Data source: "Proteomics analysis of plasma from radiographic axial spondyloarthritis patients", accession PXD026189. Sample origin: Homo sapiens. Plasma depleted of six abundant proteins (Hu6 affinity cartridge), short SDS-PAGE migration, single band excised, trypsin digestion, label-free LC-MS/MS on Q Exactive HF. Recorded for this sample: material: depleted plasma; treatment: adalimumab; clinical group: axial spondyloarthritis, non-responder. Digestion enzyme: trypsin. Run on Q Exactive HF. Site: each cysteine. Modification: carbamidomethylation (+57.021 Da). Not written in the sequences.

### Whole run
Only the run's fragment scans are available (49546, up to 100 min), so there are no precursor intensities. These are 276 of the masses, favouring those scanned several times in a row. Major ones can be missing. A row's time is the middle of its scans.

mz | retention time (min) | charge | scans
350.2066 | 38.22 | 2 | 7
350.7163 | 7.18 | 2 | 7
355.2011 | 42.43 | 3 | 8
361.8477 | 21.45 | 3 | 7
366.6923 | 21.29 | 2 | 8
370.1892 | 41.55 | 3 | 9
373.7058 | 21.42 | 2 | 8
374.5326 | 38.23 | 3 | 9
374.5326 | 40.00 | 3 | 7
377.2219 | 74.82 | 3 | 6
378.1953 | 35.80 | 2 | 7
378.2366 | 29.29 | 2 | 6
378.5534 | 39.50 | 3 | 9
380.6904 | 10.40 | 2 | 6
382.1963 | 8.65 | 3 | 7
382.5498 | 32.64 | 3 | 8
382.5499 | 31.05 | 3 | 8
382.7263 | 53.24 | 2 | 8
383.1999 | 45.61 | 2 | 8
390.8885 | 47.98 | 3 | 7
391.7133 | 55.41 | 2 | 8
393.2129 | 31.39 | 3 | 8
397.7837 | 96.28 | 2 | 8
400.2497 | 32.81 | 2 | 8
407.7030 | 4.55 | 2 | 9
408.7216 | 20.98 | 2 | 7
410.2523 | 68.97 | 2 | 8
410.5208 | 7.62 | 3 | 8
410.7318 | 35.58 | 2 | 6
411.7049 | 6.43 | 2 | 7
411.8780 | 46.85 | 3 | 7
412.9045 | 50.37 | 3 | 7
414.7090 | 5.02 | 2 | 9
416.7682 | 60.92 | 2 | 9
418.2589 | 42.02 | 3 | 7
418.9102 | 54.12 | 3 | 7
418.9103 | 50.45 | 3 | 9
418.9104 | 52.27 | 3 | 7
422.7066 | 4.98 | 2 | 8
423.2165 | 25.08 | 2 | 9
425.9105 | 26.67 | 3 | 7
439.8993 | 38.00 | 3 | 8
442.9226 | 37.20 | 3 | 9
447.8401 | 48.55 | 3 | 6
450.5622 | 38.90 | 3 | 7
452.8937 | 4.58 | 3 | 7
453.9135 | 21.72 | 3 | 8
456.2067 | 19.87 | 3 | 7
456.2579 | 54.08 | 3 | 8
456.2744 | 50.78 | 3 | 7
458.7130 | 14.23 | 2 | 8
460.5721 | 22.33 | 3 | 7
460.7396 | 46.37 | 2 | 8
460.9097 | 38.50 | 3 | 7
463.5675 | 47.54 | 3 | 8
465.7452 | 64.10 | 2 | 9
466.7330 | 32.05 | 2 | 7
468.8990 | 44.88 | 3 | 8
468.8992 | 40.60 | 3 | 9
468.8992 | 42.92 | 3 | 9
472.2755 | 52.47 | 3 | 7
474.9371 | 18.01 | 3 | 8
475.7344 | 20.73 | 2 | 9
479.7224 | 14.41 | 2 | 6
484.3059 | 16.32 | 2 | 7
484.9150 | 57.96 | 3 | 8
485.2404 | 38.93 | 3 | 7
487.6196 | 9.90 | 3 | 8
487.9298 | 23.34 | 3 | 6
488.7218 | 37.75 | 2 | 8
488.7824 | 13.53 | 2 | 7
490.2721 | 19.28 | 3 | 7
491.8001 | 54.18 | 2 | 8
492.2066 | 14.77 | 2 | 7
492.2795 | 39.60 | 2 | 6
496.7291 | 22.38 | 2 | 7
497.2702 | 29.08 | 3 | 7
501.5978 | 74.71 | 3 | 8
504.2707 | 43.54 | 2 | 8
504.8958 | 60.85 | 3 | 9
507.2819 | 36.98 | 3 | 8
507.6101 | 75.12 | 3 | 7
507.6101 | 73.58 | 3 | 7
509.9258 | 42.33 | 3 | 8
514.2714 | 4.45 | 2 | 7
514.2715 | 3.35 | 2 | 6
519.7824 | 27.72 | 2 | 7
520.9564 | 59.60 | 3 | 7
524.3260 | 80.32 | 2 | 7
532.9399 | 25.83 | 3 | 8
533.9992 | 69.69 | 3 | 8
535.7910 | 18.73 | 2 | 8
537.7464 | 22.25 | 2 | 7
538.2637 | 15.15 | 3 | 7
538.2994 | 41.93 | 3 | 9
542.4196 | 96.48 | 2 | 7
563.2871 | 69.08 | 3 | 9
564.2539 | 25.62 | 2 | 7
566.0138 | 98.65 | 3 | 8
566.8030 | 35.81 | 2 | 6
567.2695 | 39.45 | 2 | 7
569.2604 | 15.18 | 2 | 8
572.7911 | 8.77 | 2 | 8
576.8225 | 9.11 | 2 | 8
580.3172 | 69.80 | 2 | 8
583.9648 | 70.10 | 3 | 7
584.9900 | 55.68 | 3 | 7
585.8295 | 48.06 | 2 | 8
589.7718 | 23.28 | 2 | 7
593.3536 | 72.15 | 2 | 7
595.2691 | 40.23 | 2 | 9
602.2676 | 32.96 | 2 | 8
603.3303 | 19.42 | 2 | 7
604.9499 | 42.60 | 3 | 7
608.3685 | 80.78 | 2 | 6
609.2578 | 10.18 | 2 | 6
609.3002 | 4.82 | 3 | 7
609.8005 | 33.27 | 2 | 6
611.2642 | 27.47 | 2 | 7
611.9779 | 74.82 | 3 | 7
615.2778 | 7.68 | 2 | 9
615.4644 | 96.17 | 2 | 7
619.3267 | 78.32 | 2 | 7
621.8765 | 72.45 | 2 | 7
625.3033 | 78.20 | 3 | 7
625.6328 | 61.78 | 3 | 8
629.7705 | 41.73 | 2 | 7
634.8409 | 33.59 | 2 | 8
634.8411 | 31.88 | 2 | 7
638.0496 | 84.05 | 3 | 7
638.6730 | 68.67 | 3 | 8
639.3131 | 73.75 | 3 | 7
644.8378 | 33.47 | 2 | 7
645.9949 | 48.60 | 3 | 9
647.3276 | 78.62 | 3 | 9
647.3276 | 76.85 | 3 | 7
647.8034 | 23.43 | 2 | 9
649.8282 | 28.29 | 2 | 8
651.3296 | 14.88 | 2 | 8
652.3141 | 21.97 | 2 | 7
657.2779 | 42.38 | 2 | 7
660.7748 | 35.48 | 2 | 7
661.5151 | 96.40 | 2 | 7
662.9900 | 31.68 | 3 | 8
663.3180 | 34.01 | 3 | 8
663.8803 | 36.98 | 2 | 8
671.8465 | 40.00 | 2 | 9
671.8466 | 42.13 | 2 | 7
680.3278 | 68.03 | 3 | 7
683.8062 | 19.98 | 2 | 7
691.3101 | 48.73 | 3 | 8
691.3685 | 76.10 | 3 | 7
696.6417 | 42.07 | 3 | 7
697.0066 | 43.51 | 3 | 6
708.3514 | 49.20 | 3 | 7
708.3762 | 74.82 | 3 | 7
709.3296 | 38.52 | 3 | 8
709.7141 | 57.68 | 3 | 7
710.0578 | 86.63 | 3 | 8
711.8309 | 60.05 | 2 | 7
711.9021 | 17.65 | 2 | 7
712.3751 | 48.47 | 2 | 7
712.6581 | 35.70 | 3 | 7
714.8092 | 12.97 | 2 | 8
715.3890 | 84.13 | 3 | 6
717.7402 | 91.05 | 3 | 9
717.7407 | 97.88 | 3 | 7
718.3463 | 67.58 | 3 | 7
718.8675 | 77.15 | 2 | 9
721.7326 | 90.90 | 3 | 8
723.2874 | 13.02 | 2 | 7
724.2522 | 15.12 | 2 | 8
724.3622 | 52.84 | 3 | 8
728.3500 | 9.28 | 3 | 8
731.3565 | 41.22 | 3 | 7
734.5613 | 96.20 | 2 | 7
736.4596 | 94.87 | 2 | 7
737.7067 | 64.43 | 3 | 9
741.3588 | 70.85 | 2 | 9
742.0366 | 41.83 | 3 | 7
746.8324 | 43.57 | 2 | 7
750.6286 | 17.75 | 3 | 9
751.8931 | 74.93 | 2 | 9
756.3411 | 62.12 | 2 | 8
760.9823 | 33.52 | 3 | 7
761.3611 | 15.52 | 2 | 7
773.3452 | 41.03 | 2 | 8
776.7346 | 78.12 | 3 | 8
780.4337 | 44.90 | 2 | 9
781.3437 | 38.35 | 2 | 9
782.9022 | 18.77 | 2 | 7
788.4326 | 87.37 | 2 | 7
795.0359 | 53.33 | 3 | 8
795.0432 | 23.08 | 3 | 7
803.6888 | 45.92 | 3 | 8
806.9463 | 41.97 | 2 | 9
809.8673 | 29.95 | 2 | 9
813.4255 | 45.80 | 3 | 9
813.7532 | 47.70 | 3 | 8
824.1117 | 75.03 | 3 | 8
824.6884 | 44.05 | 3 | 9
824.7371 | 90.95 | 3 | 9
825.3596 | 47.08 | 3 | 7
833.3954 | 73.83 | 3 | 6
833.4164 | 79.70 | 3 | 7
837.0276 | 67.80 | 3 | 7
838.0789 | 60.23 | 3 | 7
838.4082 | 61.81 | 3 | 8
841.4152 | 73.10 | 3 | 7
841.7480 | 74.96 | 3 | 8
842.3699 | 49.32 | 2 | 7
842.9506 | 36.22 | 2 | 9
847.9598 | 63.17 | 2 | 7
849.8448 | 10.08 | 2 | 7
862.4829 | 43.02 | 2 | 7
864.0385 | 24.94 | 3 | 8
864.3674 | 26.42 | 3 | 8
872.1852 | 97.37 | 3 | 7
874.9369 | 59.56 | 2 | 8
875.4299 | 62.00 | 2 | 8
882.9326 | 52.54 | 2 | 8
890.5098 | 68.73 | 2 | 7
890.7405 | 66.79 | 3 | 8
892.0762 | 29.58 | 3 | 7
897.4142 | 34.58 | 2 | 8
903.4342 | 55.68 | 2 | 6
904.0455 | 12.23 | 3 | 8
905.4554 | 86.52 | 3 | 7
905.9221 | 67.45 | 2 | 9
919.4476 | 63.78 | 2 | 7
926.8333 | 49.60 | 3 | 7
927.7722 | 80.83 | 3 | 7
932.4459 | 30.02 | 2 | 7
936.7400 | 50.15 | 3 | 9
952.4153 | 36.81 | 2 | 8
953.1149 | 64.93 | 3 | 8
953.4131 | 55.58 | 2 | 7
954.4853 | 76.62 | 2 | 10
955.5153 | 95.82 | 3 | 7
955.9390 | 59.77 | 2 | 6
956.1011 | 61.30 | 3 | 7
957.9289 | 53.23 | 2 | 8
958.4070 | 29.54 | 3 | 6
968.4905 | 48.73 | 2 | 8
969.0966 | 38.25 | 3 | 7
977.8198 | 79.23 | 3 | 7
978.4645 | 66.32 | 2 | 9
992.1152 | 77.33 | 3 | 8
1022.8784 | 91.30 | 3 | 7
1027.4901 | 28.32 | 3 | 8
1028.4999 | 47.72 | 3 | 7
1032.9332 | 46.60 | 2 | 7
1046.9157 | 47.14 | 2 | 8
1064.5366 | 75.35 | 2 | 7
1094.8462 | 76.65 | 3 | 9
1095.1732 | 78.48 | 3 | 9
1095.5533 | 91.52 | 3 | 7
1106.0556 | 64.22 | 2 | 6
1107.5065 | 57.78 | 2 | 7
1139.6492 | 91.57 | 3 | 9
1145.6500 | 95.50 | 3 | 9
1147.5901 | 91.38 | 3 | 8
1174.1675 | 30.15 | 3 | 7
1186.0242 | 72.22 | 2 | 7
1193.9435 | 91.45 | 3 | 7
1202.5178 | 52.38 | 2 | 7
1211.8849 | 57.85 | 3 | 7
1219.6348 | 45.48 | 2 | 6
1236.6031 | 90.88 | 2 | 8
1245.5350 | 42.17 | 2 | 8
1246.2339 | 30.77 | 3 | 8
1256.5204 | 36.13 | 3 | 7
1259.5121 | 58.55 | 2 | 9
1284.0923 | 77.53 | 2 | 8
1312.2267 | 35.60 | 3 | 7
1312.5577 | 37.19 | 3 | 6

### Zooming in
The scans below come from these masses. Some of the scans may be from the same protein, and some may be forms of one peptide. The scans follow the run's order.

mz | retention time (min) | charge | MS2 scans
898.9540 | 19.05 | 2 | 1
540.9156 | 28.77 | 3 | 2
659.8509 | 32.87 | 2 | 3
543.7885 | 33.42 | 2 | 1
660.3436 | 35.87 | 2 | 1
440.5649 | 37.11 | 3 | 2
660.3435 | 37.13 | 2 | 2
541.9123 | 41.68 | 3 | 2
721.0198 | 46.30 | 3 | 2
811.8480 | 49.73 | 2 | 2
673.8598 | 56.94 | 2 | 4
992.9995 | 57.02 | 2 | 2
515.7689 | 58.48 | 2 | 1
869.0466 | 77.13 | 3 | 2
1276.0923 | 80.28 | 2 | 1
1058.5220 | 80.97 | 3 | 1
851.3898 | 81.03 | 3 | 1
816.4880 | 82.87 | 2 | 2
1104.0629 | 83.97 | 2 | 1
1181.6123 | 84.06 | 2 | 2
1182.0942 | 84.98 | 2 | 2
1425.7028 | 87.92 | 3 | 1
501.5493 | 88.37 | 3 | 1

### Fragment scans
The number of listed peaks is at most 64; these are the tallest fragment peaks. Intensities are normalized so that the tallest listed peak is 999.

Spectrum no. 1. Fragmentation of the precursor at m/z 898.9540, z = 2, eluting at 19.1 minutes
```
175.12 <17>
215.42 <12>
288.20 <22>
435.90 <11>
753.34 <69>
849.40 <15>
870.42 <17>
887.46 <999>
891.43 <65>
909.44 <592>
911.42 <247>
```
What it could be:
* GREAATSTLGGLGFSSER via the M+1 peak | 60%
* something unlisted | 40%
Source protein: BCL-6 corepressor (BCOR, Q6W2J9), if the peptide is right
Ions assigned: 175.12 [y1]; 870.42 [b9-NH3]; 887.46 [b9]; 891.43 [y9-H2O]; 909.44 [y9]

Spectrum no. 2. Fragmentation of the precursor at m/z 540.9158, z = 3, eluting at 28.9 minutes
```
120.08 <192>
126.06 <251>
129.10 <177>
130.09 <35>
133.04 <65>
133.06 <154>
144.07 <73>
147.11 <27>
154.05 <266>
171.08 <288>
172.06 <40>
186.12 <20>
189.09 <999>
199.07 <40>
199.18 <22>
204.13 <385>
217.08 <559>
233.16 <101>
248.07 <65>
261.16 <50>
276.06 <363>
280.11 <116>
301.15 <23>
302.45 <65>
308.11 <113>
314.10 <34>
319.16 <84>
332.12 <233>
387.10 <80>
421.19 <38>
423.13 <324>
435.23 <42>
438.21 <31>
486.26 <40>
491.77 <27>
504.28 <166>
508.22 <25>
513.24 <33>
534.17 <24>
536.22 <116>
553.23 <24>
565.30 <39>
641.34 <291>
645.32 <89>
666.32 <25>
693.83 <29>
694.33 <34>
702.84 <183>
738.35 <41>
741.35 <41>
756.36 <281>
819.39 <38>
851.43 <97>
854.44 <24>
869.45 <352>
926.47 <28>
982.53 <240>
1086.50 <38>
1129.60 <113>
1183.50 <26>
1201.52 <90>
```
What it could be:
* SEDCFILDHGKDGK | 99%
Source protein: Gelsolin (GSN, P06396)
Ions assigned: 120.08 [immonium F]; 129.10 [y1-H2O]; 130.09 [y1-NH3]; 133.04 [immonium C(cam)]; 147.11 [y1]; 186.12 [y2-H2O]; 189.09 [a2]; 199.07 [b2-H2O]; 204.13 [y2]; 217.08 [b2]; 248.07 [int. DC-CO]; 276.06 [int. DC]; 280.11 [int. CF-CO]; 301.15 [y3-H2O]; 308.11 [int. CF]; 314.10 [b3-H2O]; 319.16 [y3]; 421.19 [int. CFI]; 423.13 [int. DCF]; 435.23 [y8++]; 438.21 [int. DHGK]; 486.26 [y5-H2O]; 491.77 [y9++]; 504.28 [y5]; 536.22 [int. DCFI]; 565.30 [y10++]; 641.34 [y6]; 645.32 [y11++]; 693.83 [y12-H2O++]; 694.33 [y12-H2O++ M+1]; 702.84 [y12++]; 738.35 [y7-H2O]; 756.36 [y7]; 851.43 [y8-H2O]; 869.45 [y8]; 982.53 [y9]; 1129.60 [y10]

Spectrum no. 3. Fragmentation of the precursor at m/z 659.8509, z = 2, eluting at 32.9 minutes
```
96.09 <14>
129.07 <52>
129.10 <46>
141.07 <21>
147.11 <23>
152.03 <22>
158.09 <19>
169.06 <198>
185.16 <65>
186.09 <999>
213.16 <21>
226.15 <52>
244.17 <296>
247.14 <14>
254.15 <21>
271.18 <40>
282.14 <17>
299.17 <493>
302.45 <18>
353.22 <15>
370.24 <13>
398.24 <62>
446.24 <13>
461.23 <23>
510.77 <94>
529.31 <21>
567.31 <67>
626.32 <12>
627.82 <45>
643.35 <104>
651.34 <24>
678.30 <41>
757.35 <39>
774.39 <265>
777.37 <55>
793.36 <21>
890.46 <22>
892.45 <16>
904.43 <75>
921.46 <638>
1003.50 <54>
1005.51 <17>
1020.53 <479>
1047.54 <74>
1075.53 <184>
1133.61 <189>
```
What it could be:
* GQIVFMNREPK | 99%
Source protein: Complement C4-A (C4A, P0C0L4) (or a close relative)
Ions assigned: 129.10 [y1-H2O]; 147.11 [y1]; 158.09 [a2]; 169.06 [b2-NH3]; 185.16 [int. IV-CO]; 186.09 [b2]; 213.16 [int. IV]; 226.15 [y2-H2O]; 244.17 [y2]; 247.14 [int. VF]; 271.18 [a3]; 282.14 [b3-NH3]; 299.17 [b3]; 398.24 [b4]; 461.23 [y7++]; 510.77 [y8++]; 529.31 [y4]; 567.31 [y9++]; 626.32 [y5-NH3]; 643.35 [y5]; 651.34 [precursor-NH3++]; 774.39 [y6]; 904.43 [y7-NH3]; 921.46 [y7]; 1003.50 [y8-NH3]; 1020.53 [y8]; 1047.54 [a9]; 1075.53 [b9]; 1133.61 [y9]

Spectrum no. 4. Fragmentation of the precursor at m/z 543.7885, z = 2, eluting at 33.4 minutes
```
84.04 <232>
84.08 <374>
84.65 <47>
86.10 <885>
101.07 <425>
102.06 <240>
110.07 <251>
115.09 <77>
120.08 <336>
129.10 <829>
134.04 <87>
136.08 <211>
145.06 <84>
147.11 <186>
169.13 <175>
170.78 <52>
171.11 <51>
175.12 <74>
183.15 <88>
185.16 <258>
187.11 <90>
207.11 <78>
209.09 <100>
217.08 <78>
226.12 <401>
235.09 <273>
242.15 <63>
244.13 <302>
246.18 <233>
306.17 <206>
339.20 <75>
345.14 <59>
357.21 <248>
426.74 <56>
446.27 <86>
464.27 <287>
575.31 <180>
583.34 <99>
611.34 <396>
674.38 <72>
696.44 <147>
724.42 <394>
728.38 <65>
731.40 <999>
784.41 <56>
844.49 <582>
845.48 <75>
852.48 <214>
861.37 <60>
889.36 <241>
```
What it could be:
* RGHLFLQTD | 98%
Source protein: Complement C4-A (C4A, P0C0L4) (or a close relative)
Ions assigned: 84.04 [immonium Q-NH3]; 86.10 [immonium L/I]; 101.07 [immonium Q]; 110.07 [immonium H]; 120.08 [immonium F]; 134.04 [y1]; 217.08 [y2-H2O]; 235.09 [y2]; 306.17 [b5++]; 345.14 [y3-H2O]; 426.74 [b7++]; 446.27 [b4-H2O]; 464.27 [b4]; 583.34 [a5]; 611.34 [b5]; 724.42 [b6]; 852.48 [b7]

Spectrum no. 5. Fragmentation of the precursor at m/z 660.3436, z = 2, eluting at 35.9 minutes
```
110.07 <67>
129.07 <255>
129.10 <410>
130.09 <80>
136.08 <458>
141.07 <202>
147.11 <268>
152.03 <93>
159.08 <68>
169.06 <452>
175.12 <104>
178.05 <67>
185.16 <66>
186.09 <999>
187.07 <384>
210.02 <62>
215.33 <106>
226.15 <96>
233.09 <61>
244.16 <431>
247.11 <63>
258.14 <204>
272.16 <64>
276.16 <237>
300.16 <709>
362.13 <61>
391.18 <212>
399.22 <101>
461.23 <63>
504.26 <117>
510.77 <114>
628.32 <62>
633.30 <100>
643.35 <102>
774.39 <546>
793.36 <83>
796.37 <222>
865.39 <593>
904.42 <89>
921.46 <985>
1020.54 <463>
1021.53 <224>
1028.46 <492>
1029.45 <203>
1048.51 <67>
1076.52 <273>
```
Compared with scan 3, the neutral mass is about 0.99 Da heavier. The peaks in common include that scan's y1, y2, y5, y6, y7, y7++, y8 and y8++. Moved by the same mass: scan 3's b2 to 187.07, b3 to 300.16, b4 to 399.22, b9 to 1076.52.
What it could be:
* GQ[Deamidated]IVFMNREPK | 85%
* something unlisted | 15%
Source protein: Complement C4-A (C4A, P0C0L4) (or a close relative)
Ions assigned: 129.10 [y1-H2O]; 130.09 [y1-NH3]; 147.11 [y1]; 159.08 [a2]; 169.06 [b2-H2O]; 187.07 [b2]; 226.15 [y2-H2O]; 244.16 [y2]; 272.16 [a3]; 300.16 [b3]; 399.22 [b4]; 461.23 [y7++]; 510.77 [y8++]; 643.35 [y5]; 774.39 [y6]; 904.42 [y7-NH3]; 921.46 [y7]; 1020.54 [y8]; 1076.52 [b9]

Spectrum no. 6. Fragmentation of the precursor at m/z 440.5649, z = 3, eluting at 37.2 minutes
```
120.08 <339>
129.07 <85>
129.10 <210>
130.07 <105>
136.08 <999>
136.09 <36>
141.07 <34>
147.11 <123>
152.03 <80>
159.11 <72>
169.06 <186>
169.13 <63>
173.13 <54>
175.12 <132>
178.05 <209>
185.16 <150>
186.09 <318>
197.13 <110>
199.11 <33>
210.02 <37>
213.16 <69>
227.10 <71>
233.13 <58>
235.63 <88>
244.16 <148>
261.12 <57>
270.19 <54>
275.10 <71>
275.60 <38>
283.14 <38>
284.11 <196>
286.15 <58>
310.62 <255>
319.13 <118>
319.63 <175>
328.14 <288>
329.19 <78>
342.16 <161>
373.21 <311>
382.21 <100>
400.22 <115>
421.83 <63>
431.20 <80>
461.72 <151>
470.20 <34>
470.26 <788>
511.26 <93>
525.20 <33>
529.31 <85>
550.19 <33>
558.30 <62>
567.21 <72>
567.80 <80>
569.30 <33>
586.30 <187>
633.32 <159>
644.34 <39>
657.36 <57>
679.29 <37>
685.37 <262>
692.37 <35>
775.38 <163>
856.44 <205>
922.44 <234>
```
Against scan 3, this peptide measures about 0.99 Da heavier. Shared peaks include that scan's b2, y1, y2 and y4. Shifted by that mass, divided by the ion's charge: that scan's y5 to 644.34, y6 to 775.38, y7 to 922.44, y7++ to 461.72, y8++ to 511.26.
What it could be:
* GQIVFMN[Deamidated]REPK | 99%
Source protein: Complement C4-A (C4A, P0C0L4) (or a close relative)
Ions assigned: 120.08 [immonium F]; 129.10 [y1-H2O]; 147.11 [y1]; 169.06 [b2-NH3]; 186.09 [b2]; 244.16 [y2]; 373.21 [y3]; 461.72 [y7++]; 511.26 [y8++]; 529.31 [y4]; 567.80 [y9++]; 644.34 [y5]; 775.38 [y6]; 922.44 [y7]

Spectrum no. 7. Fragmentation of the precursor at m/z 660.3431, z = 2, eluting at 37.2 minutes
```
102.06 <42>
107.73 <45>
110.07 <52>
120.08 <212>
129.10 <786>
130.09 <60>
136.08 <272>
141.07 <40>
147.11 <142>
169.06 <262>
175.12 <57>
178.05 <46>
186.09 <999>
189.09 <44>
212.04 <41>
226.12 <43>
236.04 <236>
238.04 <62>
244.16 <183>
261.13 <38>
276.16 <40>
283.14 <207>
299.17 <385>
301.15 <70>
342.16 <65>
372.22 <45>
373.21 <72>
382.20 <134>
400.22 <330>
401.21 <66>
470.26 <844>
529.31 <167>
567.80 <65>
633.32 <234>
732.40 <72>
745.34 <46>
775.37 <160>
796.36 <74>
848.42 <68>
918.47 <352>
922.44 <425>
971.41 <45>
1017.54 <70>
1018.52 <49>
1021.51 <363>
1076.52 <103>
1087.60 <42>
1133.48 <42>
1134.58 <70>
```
The same precursor as scan 5. A modification may sit on another residue here, which would move the fragments between the two sites. Shared peaks include that scan's b9, y1 and y2.
What it could be:
* GQIVFMN[Deamidated]REPK | 98%
Source protein: Complement C4-A (C4A, P0C0L4) (or a close relative)
Ions assigned: 102.06 [immonium E]; 120.08 [immonium F]; 129.10 [y1-H2O]; 130.09 [y1-NH3]; 147.11 [y1]; 169.06 [b2-NH3]; 186.09 [b2]; 244.16 [y2]; 299.17 [b3]; 373.21 [y3]; 529.31 [y4]; 567.80 [y9++]; 775.37 [y6]; 922.44 [y7]; 1021.51 [y8]; 1076.52 [b9]; 1134.58 [y9]

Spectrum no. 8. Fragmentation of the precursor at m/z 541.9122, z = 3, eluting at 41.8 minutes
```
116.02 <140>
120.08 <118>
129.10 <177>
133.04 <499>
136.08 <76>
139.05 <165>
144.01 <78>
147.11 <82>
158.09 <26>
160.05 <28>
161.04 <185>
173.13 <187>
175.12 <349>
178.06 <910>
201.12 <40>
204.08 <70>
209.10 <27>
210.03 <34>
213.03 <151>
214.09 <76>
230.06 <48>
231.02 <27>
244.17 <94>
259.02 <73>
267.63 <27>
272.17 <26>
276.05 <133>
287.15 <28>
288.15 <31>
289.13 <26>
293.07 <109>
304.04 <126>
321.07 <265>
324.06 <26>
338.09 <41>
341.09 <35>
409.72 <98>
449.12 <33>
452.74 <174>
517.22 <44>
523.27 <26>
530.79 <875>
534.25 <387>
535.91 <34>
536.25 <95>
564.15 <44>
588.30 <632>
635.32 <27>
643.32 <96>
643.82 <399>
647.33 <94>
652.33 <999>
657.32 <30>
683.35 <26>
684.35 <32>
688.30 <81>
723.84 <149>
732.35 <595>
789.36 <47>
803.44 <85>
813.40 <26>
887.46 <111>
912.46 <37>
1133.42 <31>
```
What it could be:
* CCQDGVTRLPMMR | 99%
Source protein: Complement C4-A (C4A, P0C0L4) (or a close relative)
Ions assigned: 133.04 [a1]; 158.09 [y1-NH3]; 173.13 [int. VT-CO]; 175.12 [y1]; 201.12 [int. VT]; 267.63 [y4++]; 288.15 [y2-H2O]; 289.13 [y2-NH3]; 293.07 [a2]; 321.07 [b2]; 449.12 [b3]; 452.74 [y7++]; 517.22 [y4-NH3]; 530.79 [y9++]; 534.25 [y4]; 535.91 [precursor-H2O+++]; 564.15 [b4]; 588.30 [y10++]; 643.32 [y11-H2O++]; 643.82 [y11-NH3++]; 647.33 [y5]; 652.33 [y11++]; 723.84 [y12-NH3++]; 732.35 [y12++]; 803.44 [y6]; 887.46 [y7-NH3]

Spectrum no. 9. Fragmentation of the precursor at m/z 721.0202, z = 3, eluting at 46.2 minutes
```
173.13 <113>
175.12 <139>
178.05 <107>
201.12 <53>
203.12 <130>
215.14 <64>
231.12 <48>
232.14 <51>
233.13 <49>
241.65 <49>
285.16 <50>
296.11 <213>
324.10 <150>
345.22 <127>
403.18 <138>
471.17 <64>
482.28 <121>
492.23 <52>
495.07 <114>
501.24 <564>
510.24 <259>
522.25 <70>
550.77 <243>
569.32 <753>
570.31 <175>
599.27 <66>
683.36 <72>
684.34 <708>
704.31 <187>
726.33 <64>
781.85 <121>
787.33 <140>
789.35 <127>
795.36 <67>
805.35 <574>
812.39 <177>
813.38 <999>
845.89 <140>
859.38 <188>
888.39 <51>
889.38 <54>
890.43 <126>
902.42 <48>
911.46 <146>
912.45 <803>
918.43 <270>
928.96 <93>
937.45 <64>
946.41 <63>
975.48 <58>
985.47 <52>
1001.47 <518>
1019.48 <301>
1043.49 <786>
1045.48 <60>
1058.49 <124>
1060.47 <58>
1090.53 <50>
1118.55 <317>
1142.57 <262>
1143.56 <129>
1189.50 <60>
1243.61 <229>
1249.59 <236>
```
What it could be:
* M[Oxidation]RPSTDTITVMVEN[Deamidated]SHGLR | 75%
* MRP[Oxidation]STDTITVMVEN[Deamidated]SHGLR | 25%
Localization is not certain.
Source protein: Complement C4-A (C4A, P0C0L4) (or a close relative)
Ions assigned, assuming the first: 173.13 [int. TV-CO]; 175.12 [y1]; 201.12 [int. TV]; 203.12 [int. VM-CO]; 215.14 [int. TI]; 231.12 [int. VM]; 233.13 [y4-NH3++]; 241.65 [y4++]; 285.16 [y5++]; 345.22 [y3]; 403.18 [b7++]; 482.28 [y4]; 501.24 [b9-H2O++]; 510.24 [b9++]; 522.25 [y9++]; 550.77 [b10-H2O++]; 569.32 [y5]; 684.34 [y6]; 704.31 [b6]; 787.33 [b7-H2O]; 795.36 [y7-H2O]; 805.35 [b7]; 813.38 [y7]; 912.45 [y8]; 918.43 [b8]; 1001.47 [b9-H2O]; 1019.48 [b9]; 1043.49 [y9]; 1118.55 [b10]; 1142.57 [y10]; 1243.61 [y11]; 1249.59 [b11]

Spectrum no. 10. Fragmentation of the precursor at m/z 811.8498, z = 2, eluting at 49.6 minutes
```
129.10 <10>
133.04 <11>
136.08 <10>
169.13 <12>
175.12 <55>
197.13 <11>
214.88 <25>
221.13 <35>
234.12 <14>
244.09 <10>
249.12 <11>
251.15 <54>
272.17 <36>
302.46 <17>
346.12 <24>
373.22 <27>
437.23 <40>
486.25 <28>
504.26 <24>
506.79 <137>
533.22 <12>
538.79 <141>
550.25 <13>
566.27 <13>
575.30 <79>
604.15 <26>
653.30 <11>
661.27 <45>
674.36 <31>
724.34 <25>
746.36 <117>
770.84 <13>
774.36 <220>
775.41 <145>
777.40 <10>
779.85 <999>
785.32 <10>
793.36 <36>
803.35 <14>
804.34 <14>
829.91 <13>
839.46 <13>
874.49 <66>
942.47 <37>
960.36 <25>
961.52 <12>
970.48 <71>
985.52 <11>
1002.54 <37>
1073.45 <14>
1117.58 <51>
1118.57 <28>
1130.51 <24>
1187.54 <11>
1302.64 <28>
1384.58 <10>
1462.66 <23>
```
What it could be:
* CCQ[Ammonia-loss]DGVTRLPMM[Oxidation]R | 20%
* CCQ[Ammonia-loss]DGVTRLPM[Oxidation]MR | 20%
* something unlisted | 60%
Localization is not certain.
Source protein: Complement C4-A (C4A, P0C0L4) (or a close relative), if the peptide is right
Ions assigned, assuming the first: 133.04 [a1]; 175.12 [y1]; 486.25 [y4-CH4SO]; 506.79 [y9-CH4SO++]; 533.22 [y4-NH3]; 538.79 [y9++]; 550.25 [y4]; 604.15 [b5]; 779.85 [precursor-CH4SO++]; 960.36 [b8]; 1073.45 [b9]; 1302.64 [y11]; 1384.58 [b12-CH4SO]; 1462.66 [y12]

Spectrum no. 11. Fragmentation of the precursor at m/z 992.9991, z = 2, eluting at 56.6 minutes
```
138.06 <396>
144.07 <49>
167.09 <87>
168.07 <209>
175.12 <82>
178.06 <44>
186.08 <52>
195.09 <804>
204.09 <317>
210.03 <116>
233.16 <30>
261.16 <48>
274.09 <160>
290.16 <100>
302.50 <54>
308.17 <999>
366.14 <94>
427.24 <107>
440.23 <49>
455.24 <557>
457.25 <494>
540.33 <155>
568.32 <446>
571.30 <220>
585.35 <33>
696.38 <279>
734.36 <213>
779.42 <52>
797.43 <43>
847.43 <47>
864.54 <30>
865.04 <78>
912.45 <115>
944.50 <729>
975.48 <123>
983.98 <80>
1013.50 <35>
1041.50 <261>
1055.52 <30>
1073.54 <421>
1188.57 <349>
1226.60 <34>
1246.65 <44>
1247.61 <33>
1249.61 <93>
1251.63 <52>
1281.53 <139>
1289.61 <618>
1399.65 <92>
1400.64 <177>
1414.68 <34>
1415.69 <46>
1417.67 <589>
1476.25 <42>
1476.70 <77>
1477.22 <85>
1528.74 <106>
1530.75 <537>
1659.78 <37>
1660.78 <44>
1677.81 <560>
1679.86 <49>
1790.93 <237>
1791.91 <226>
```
What it could be:
* GHLFLQTDQ[Deamidated]PIYNPGQR | 99%
Source protein: Complement C4-A (C4A, P0C0L4) (or a close relative)
Ions assigned: 167.09 [a2]; 175.12 [y1]; 195.09 [b2]; 233.16 [int. LF-CO]; 261.16 [int. LF]; 290.16 [b3-H2O]; 308.17 [b3]; 427.24 [a4]; 440.23 [y4-NH3]; 455.24 [b4]; 457.25 [y4]; 540.33 [a5]; 568.32 [b5]; 571.30 [y5]; 696.38 [b6]; 734.36 [y6]; 779.42 [b7-H2O]; 797.43 [b7]; 847.43 [y7]; 912.45 [b8]; 944.50 [y8]; 1013.50 [a9]; 1041.50 [b9]; 1073.54 [y9]; 1188.57 [y10]; 1251.63 [b11]; 1289.61 [y11]; 1399.65 [y12-H2O]; 1400.64 [y12-NH3]; 1417.67 [y12]; 1528.74 [b13]; 1530.75 [y13]; 1677.81 [y14]

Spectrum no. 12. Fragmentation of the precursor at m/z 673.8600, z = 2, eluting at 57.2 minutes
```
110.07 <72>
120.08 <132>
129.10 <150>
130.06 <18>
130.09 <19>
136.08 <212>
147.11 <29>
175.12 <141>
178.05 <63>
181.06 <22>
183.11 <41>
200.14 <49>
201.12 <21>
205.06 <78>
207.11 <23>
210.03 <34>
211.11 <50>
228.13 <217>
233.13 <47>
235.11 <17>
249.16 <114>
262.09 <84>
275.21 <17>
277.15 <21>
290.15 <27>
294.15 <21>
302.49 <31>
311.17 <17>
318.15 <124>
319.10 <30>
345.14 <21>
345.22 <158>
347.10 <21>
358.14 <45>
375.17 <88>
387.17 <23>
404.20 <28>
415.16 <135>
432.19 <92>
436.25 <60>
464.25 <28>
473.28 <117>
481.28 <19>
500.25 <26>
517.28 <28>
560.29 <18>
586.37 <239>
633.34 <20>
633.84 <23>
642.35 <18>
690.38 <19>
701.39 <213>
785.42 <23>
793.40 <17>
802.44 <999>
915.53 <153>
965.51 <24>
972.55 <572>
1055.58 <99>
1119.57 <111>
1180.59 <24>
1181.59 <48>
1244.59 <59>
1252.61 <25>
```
What it could be:
* LNM[Oxidation]GITDLQGLR | 99%
Source protein: Complement C4-A (C4A, P0C0L4) (or a close relative)
Ions assigned: 175.12 [y1]; 200.14 [a2]; 205.06 [int. M[Oxidation]G]; 211.11 [b2-NH3]; 228.13 [b2]; 262.09 [int. NM[Oxidation]]; 311.17 [b3-CH4SO]; 318.15 [int. M[Oxidation]GI]; 319.10 [int. NM[Oxidation]G]; 345.22 [y3]; 358.14 [b3-NH3]; 375.17 [b3]; 404.20 [a4]; 415.16 [b4-NH3]; 432.19 [b4]; 473.28 [y4]; 586.37 [y5]; 701.39 [y6]; 785.42 [y7-NH3]; 802.44 [y7]; 915.53 [y8]; 972.55 [y9]; 1055.58 [y10-CH4SO]; 1119.57 [y10]

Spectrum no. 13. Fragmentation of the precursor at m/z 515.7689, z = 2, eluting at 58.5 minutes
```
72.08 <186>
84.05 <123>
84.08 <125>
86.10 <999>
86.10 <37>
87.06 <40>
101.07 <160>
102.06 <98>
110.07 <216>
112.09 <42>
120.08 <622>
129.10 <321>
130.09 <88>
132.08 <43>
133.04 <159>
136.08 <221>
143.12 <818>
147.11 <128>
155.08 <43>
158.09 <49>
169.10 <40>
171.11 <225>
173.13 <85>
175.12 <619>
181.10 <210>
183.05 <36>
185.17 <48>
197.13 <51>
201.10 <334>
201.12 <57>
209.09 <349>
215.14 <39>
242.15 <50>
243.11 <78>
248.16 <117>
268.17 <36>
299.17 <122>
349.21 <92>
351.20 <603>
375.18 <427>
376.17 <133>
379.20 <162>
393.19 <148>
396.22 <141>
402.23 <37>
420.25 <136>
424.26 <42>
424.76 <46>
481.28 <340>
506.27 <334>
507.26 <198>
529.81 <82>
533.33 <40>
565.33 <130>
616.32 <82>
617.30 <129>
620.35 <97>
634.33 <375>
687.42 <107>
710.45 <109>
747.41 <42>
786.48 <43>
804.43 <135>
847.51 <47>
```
What it could be:
* EPGLQIW[Dioxidation]R | 90%
Source protein: Gelsolin (GSN, P06396)
Ions assigned: 84.05 [immonium E-H2O]; 86.10 [immonium L/I]; 101.07 [immonium Q]; 102.06 [a1]; 112.09 [immonium R-NH3]; 158.09 [y1-NH3]; 175.12 [y1]; 209.09 [b2-H2O]; 268.17 [int. PGL]; 299.17 [int. GLQ]; 375.18 [y2-H2O]; 379.20 [b4-H2O]; 393.19 [y2]; 396.22 [int. PGLQ]; 506.27 [y3]; 507.26 [precursor-NH3++]; 616.32 [y4-H2O]; 617.30 [y4-NH3]; 634.33 [y4]; 747.41 [y5]; 804.43 [y6]

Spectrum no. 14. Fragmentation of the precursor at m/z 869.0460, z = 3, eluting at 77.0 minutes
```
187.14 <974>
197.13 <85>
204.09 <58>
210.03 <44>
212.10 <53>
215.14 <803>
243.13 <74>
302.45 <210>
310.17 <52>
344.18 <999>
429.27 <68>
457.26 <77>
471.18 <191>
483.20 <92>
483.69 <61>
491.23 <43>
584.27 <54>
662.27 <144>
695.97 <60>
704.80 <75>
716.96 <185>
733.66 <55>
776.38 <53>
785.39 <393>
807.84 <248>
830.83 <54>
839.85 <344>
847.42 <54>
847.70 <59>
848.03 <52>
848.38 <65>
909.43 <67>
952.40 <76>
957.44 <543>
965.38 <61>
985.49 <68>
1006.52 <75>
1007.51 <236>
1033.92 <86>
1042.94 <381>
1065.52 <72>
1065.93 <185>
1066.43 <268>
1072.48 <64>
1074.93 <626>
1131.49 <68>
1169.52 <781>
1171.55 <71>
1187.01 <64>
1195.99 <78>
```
What it could be:
* TLEIPGNSDPNM[Oxidation]IPDGDFNSYVR, carrying a calcium ion in place of two protons (+37.947 Da) at an undetermined site | 35%
* something unlisted | 65%
Source protein: Complement C4-A (C4A, P0C0L4) (or a close relative), if the peptide is right
Ions assigned: 187.14 [a2]; 197.13 [b2-H2O]; 212.10 [int. PN]; 215.14 [b2]; 243.13 [int. LE]; 344.18 [b3]; 429.27 [a4]; 457.26 [b4]; 785.39 [y6]; 847.70 [precursor-CH4SO+++]; 957.44 [y8]; 965.38 [b9]; 1042.94 [y19-CH4SO++]; 1065.93 [y19-H2O++]; 1066.43 [y19-NH3++]; 1072.48 [y9]; 1074.93 [y19++]; 1131.49 [y20++]; 1169.52 [y10]; 1187.01 [y21-H2O++]; 1195.99 [y21++]

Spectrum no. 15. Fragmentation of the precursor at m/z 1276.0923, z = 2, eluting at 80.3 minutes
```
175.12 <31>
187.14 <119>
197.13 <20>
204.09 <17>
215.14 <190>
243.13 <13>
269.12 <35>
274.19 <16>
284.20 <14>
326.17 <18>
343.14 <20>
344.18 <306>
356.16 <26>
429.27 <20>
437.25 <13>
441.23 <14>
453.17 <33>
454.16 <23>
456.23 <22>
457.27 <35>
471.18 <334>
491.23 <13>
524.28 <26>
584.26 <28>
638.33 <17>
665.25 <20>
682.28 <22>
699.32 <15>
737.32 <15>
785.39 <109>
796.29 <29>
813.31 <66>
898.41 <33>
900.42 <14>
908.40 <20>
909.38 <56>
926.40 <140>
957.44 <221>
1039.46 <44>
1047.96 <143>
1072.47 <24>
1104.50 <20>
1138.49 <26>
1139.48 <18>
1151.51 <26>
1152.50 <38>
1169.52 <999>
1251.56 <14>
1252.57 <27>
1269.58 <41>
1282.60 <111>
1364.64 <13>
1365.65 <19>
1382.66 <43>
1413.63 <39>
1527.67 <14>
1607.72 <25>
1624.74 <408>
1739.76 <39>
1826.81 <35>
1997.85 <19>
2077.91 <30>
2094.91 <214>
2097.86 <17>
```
What it could be:
* TLEIPGNSDPNMIPDGDFNSYVR | 99%
Source protein: Complement C4-A (C4A, P0C0L4) (or a close relative)
Ions assigned: 175.12 [y1]; 187.14 [a2]; 197.13 [b2-H2O]; 215.14 [b2]; 243.13 [int. LE]; 269.12 [int. PGN]; 274.19 [y2]; 326.17 [b3-H2O]; 343.14 [int. PNM]; 344.18 [b3]; 356.16 [int. PGNS]; 429.27 [a4]; 437.25 [y3]; 456.23 [int. PNMI]; 457.27 [b4]; 471.18 [int. PGNSD]; 524.28 [y4]; 638.33 [y5]; 785.39 [y6]; 900.42 [y7]; 957.44 [y8]; 1039.46 [y19-NH3++]; 1047.96 [y19++]; 1072.47 [y9]; 1104.50 [y20++]; 1151.51 [y10-H2O]; 1152.50 [y10-NH3]; 1169.52 [y10]; 1251.56 [b12-H2O]; 1269.58 [b12]; 1282.60 [y11]; 1364.64 [b13-H2O]; 1365.65 [b13-H2O M+1]; 1382.66 [b13]; 1413.63 [y12]; 1527.67 [y13]; 1607.72 [y14-NH3]; 1624.74 [y14]; 1739.76 [y15]; 1826.81 [y16]; 1997.85 [y18]; 2094.91 [y19]

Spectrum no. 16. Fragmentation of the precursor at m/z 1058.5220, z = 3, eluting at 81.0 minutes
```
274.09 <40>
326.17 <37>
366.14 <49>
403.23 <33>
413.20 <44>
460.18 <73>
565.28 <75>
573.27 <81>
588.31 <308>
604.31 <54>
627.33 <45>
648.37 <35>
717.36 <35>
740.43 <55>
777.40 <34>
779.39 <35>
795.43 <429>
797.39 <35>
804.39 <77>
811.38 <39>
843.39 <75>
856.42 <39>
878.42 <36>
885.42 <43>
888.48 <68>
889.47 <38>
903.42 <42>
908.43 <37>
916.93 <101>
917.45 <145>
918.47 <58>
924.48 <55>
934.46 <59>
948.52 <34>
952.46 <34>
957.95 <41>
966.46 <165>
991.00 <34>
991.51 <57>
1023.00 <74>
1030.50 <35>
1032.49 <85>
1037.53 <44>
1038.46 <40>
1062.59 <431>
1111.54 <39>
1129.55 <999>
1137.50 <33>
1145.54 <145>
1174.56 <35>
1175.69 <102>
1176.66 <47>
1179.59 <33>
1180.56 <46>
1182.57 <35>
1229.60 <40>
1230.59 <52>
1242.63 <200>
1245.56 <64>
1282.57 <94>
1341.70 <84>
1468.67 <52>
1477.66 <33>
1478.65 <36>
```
What it could be:
* KKEVYM[Oxidation]PSSIFQ[Deamidated]DDFVIPDISEPGTWK | 80%
* something unlisted | 20%
Source protein: Complement C4-A (C4A, P0C0L4) (or a close relative), if the peptide is right
Ions assigned: 326.17 [int. IPD]; 413.20 [int. PDIS]; 565.28 [y10++]; 588.31 [y5]; 648.37 [b5]; 717.36 [y6]; 777.40 [b6-H2O]; 804.39 [y7]; 843.39 [b14++]; 916.93 [b15++]; 957.95 [b16-NH3++]; 966.46 [b16++]; 1023.00 [b17++]; 1032.49 [y9]; 1111.54 [y10-H2O]; 1129.55 [y10]; 1179.59 [b10]; 1242.63 [y11]; 1341.70 [y12]

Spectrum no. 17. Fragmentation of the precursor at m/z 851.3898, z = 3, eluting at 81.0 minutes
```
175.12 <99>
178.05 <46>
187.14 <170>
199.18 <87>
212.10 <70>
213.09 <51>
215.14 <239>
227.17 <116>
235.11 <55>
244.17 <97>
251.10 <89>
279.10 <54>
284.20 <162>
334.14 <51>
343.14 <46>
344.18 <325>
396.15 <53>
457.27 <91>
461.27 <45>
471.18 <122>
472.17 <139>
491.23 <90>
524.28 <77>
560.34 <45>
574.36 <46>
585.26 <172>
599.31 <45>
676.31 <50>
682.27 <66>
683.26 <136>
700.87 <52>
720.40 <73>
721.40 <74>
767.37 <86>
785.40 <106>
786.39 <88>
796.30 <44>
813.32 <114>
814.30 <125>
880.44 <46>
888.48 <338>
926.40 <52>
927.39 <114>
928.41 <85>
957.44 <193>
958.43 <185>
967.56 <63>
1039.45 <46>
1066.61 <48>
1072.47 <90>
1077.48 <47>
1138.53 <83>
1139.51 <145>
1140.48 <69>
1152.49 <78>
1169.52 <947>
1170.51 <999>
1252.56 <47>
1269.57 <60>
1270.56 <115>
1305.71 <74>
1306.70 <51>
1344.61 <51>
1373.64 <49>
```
Compared with scan 15, the neutral mass is about 0.98 Da heavier. Shared peaks include that scan's b3, b4, y1, y4, y6, y8, y9 and y10. Shifted by that mass: scan 15's b12 to 1270.56.
What it could be:
* TLEIPGNSDPN[Deamidated]MIPDGDFNSYVR | 55%
* TLEIPGN[Deamidated]SDPNMIPDGDFNSYVR | 35%
Localization is not certain.
Source protein: Complement C4-A (C4A, P0C0L4) (or a close relative)
Ions assigned, assuming the first: 175.12 [y1]; 187.14 [a2]; 215.14 [b2]; 344.18 [b3]; 457.27 [b4]; 471.18 [int. PGNSD]; 524.28 [y4]; 585.26 [y10++]; 785.40 [y6]; 957.44 [y8]; 1039.45 [y19-H2O++]; 1072.47 [y9]; 1139.51 [b11]; 1152.49 [y10-NH3]; 1169.52 [y10]; 1170.51 [y10 M+1]; 1252.56 [b12-H2O]; 1270.56 [b12]

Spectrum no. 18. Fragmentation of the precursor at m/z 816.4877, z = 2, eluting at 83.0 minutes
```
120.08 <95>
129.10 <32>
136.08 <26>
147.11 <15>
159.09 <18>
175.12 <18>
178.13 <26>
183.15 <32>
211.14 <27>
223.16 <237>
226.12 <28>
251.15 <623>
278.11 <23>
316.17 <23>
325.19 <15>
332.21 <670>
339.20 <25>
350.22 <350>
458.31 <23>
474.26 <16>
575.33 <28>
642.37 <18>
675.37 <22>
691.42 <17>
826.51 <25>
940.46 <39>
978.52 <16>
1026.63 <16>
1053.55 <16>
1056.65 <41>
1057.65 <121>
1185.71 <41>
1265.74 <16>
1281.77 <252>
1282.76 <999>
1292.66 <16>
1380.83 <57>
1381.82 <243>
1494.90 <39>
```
What it could be:
* HLVPGAPFLLQ[Deamidated]ALVR | 95%
Source protein: Complement C4-A (C4A, P0C0L4) (or a close relative)
Ions assigned: 120.08 [immonium F]; 175.12 [y1]; 223.16 [a2]; 226.12 [int. PGA]; 251.15 [b2]; 316.17 [int. APF]; 325.19 [int. VPGA]; 332.21 [b3-H2O]; 350.22 [b3]; 458.31 [y4]; 575.33 [b6]; 691.42 [y13++]; 1057.65 [y9]; 1282.76 [y12]; 1381.82 [y13]; 1494.90 [y14]

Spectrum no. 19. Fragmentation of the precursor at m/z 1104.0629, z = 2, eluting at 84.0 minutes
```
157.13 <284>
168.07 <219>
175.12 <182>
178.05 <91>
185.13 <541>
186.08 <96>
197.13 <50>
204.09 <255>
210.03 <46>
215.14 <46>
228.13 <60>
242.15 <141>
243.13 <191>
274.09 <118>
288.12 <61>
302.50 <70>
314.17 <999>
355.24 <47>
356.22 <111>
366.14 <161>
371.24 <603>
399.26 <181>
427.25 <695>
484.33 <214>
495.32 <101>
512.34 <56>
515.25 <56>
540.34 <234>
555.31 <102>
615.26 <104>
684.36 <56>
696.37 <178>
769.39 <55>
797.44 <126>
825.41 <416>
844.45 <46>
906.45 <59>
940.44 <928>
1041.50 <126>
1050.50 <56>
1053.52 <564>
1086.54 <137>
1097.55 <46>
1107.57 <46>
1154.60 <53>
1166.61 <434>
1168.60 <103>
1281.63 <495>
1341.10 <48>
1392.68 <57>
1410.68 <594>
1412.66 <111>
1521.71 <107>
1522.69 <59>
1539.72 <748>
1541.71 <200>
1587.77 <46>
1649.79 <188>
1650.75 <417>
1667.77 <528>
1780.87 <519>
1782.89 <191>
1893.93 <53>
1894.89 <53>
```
What it could be:
* ALEILQEEDLIDED[Dehydrated]DIPVR | 45%
* ALEILQEEDLIDEDD[Dehydrated]IPVR | 45%
Localization is not certain.
Source protein: Complement C4-A (C4A, P0C0L4) (or a close relative)
Ions assigned, assuming the first: 157.13 [a2]; 175.12 [y1]; 185.13 [b2]; 197.13 [int. PV]; 215.14 [int. LE-CO]; 242.15 [int. LQ]; 243.13 [int. LE]; 314.17 [b3]; 355.24 [int. ILQ]; 356.22 [int. LEI]; 371.24 [y3]; 399.26 [a4]; 427.25 [b4]; 484.33 [y4]; 512.34 [a5]; 540.34 [b5]; 696.37 [y6]; 797.44 [b7]; 825.41 [y7]; 940.44 [y8]; 1041.50 [b9]; 1053.52 [y9]; 1154.60 [b10]; 1166.61 [y10]; 1281.63 [y11]; 1392.68 [y12-H2O]; 1410.68 [y12]; 1521.71 [y13-H2O]; 1522.69 [y13-NH3]; 1539.72 [y13]; 1650.75 [y14-NH3]; 1667.77 [y14]; 1780.87 [y15]; 1893.93 [y16]

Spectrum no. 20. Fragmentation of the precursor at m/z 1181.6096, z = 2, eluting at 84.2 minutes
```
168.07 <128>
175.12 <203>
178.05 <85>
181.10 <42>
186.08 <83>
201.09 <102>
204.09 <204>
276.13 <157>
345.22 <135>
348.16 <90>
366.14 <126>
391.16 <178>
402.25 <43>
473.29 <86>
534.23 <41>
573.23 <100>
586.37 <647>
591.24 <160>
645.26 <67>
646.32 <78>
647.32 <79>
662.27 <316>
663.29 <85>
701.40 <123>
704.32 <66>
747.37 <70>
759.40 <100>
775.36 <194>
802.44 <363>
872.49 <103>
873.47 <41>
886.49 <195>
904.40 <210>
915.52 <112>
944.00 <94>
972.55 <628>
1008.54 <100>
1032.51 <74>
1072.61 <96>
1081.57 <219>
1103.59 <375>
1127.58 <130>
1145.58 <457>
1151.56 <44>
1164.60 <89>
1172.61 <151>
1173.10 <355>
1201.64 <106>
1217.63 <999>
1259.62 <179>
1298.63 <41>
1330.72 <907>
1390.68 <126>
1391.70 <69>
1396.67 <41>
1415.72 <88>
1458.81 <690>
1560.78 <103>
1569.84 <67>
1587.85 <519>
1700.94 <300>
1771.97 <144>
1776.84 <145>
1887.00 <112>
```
Against scan 12, this peptide measures about 1015.50 Da heavier. Shared peaks include scan 12's y1, y3, y4, y5, y6, y7, y8 and y9. Moved by the same mass: scan 12's b3 to 1390.68 (b12 here).
What it could be:
* AEFQDALEKLNMGITDLQGLR | 99%
Source protein: Complement C4-A (C4A, P0C0L4) (or a close relative)
Ions assigned: 175.12 [y1]; 201.09 [b2]; 276.13 [int. FQ]; 345.22 [y3]; 348.16 [b3]; 391.16 [int. FQD]; 473.29 [y4]; 573.23 [b5-H2O]; 586.37 [y5]; 591.24 [b5]; 662.27 [b6]; 701.40 [y6]; 747.37 [a7]; 775.36 [b7]; 802.44 [y7]; 886.49 [y16++]; 904.40 [b8]; 915.52 [y8]; 944.00 [y17++]; 972.55 [y9]; 1032.51 [b9]; 1081.57 [y19++]; 1103.59 [y10]; 1127.58 [b10-H2O]; 1145.58 [b10]; 1172.61 [precursor-H2O++]; 1173.10 [precursor-NH3++]; 1217.63 [y11]; 1259.62 [b11]; 1330.72 [y12]; 1390.68 [b12]; 1458.81 [y13]; 1560.78 [b14]; 1569.84 [y14-H2O]; 1587.85 [y14]; 1700.94 [y15]; 1771.97 [y16]; 1776.84 [b16]; 1887.00 [y17]

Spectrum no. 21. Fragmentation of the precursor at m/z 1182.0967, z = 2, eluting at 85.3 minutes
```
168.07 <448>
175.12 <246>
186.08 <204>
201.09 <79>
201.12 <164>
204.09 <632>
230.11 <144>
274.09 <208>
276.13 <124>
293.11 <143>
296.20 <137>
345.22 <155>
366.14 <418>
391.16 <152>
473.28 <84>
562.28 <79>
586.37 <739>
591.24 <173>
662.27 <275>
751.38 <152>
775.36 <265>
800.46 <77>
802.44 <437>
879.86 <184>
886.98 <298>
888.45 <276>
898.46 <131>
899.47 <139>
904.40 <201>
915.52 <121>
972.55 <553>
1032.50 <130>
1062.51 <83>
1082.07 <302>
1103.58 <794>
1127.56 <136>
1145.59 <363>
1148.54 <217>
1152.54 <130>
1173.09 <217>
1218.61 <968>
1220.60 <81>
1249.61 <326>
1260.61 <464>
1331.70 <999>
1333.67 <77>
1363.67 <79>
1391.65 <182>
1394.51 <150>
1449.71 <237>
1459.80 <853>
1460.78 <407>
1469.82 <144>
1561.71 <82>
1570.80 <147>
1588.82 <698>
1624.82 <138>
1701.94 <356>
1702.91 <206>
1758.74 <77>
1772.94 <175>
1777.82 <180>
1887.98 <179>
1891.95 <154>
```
Compared with scan 20, this peptide measures about 0.97 Da heavier. The peaks in common include that scan's y1, y3, y4, y5, y7, y8, y9 and y10. Shifted by that mass: scan 20's b11 to 1260.61, b12 to 1391.65, b16 to 1777.82, y11 to 1218.61, y12 to 1331.70.
What it could be:
* AEFQDALEKLN[Deamidated]MGITDLQGLR | 99%
Source protein: Complement C4-A (C4A, P0C0L4) (or a close relative)
Ions assigned: 175.12 [y1]; 201.09 [b2]; 276.13 [int. FQ]; 345.22 [y3]; 391.16 [int. FQD]; 473.28 [y4]; 586.37 [y5]; 591.24 [b5]; 662.27 [b6]; 775.36 [b7]; 802.44 [y7]; 886.98 [y16++]; 904.40 [b8]; 915.52 [y8]; 972.55 [y9]; 1032.50 [b9]; 1082.07 [y19++]; 1103.58 [y10]; 1127.56 [b10-H2O]; 1145.59 [b10]; 1173.09 [precursor-H2O++]; 1218.61 [y11]; 1260.61 [b11]; 1331.70 [y12]; 1391.65 [b12]; 1459.80 [y13]; 1588.82 [y14]; 1701.94 [y15]; 1772.94 [y16]; 1777.82 [b16]; 1887.98 [y17]

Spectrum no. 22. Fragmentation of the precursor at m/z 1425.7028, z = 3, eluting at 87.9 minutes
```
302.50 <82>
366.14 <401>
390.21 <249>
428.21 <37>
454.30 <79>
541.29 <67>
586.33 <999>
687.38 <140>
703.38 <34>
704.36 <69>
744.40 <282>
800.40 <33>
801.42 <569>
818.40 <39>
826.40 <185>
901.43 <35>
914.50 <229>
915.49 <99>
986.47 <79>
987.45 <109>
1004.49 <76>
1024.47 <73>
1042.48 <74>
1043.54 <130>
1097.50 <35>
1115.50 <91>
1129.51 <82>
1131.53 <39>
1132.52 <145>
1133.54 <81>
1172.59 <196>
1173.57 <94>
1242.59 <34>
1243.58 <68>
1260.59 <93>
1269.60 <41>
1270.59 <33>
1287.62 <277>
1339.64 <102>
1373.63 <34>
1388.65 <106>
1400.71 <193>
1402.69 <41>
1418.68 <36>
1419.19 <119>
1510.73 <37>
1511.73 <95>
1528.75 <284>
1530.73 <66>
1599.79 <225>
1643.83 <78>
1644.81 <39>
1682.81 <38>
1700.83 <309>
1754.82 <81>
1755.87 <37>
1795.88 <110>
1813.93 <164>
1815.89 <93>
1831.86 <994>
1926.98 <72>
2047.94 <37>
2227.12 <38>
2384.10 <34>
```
What it could be:
* Q[Deamidated]GQIIYNWQGAQSTQDEVAASAILTAQLDEELGGTPVQSR via the M+1 peak | 85%
* something unlisted | 15%
Source protein: Gelsolin (GSN, P06396)
Ions assigned: 390.21 [y3]; 428.21 [b4]; 541.29 [b5]; 586.33 [y5]; 687.38 [y6]; 704.36 [b6]; 744.40 [y7]; 800.40 [y15++]; 801.42 [y8]; 818.40 [b7]; 914.50 [y9]; 986.47 [b8-H2O]; 987.45 [b8-NH3]; 1004.49 [b8]; 1043.54 [y10]; 1115.50 [b9-NH3]; 1132.52 [b9]; 1172.59 [y11]; 1242.59 [b11-H2O]; 1243.58 [b11-NH3]; 1260.59 [b11]; 1269.60 [y12-H2O]; 1270.59 [y12-NH3]; 1287.62 [y12]; 1388.65 [b12]; 1400.71 [y13]; 1510.73 [y14-H2O]; 1511.73 [y14-NH3]; 1528.75 [y14]; 1599.79 [y15]; 1682.81 [y16-H2O]; 1700.83 [y16]; 1813.93 [y17]; 1926.98 [y18]; 2047.94 [b18]; 2227.12 [y22]

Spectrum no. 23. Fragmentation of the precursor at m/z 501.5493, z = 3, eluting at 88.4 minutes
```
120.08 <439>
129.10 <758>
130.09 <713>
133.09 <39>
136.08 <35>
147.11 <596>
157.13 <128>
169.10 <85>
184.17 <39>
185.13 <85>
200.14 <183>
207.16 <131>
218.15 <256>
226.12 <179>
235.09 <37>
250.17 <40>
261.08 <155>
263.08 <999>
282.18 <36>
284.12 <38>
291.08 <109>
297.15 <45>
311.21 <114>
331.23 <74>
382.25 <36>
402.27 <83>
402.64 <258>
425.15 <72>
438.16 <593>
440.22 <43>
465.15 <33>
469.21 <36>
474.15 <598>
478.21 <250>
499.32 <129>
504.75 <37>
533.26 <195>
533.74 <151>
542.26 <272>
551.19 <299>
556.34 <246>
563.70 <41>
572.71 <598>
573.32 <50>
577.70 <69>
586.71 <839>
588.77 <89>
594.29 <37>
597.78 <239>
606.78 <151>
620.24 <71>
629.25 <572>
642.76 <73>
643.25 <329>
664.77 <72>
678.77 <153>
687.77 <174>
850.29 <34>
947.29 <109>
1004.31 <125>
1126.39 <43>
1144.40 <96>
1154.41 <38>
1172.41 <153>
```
What it could be: unidentified

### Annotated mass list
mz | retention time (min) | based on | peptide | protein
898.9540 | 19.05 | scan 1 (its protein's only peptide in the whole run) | GREAATSTLGGLGFSSER via the M+1 peak (uncertain) | BCOR, if the peptide is right (rests on one peptide)
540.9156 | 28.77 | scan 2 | SEDCFILDHGKDGK | GSN
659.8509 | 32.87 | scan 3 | GQIVFMNREPK | C4A (or a close relative)
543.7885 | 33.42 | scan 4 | RGHLFLQTD | C4A (or a close relative)
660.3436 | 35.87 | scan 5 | GQ[Deamidated]IVFMNREPK | C4A (or a close relative)
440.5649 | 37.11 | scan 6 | GQIVFMN[Deamidated]REPK | C4A (or a close relative)
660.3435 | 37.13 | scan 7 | GQIVFMN[Deamidated]REPK | C4A (or a close relative)
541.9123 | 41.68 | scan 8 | CCQDGVTRLPMMR | C4A (or a close relative)
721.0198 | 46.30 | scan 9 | M[Oxidation]RPSTDTITVMVEN[Deamidated]SHGLR (site uncertain) | C4A (or a close relative)
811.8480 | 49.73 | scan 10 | CCQ[Ammonia-loss]DGVTRLPMM[Oxidation]R (only a guess) | C4A (or a close relative), if the peptide is right
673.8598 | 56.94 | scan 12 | LNM[Oxidation]GITDLQGLR | C4A (or a close relative)
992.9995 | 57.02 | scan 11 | GHLFLQTDQ[Deamidated]PIYNPGQR | C4A (or a close relative)
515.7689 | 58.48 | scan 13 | EPGLQIW[Dioxidation]R | GSN
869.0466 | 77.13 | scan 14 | TLEIPGNSDPNM[Oxidation]IPDGDFNSYVR with a calcium ion in place of two protons (+37.947 Da) (unlocalised) (only a guess) | C4A (or a close relative), if the peptide is right
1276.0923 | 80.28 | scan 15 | TLEIPGNSDPNMIPDGDFNSYVR | C4A (or a close relative)
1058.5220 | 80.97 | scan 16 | KKEVYM[Oxidation]PSSIFQ[Deamidated]DDFVIPDISEPGTWK (uncertain) | C4A (or a close relative), if the peptide is right
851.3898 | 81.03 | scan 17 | TLEIPGNSDPN[Deamidated]MIPDGDFNSYVR (site uncertain) | C4A (or a close relative)
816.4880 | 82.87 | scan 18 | HLVPGAPFLLQ[Deamidated]ALVR | C4A (or a close relative)
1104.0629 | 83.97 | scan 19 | ALEILQEEDLIDED[Dehydrated]DIPVR (site uncertain) | C4A (or a close relative)
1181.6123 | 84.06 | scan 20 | AEFQDALEKLNMGITDLQGLR | C4A (or a close relative)
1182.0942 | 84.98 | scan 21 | AEFQDALEKLN[Deamidated]MGITDLQGLR | C4A (or a close relative)
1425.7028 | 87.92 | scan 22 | Q[Deamidated]GQIIYNWQGAQSTQDEVAASAILTAQLDEELGGTPVQSR via the M+1 peak | GSN
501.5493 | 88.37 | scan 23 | no label | -

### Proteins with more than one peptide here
- Scans 2, 13 and 22: 3 peptides of Gelsolin (GSN, P06396). These scans cover residues 65-72, 328-341 and 486-525 of its 782 residues.
- Scans 3, 4, 5, 6, 7, 8, 9, 11, 12, 15, 17, 18, 19, 20 and 21: 10 peptides of Complement C4-A (C4A, P0C0L4). These scans cover residues 138-155, 167-185, 317-337, 377-391, 513-523, 702-714, 757-775 and 957-979 of its 1744 residues. Each could also come from a close relative. Scans 10, 14 and 16 may belong here too.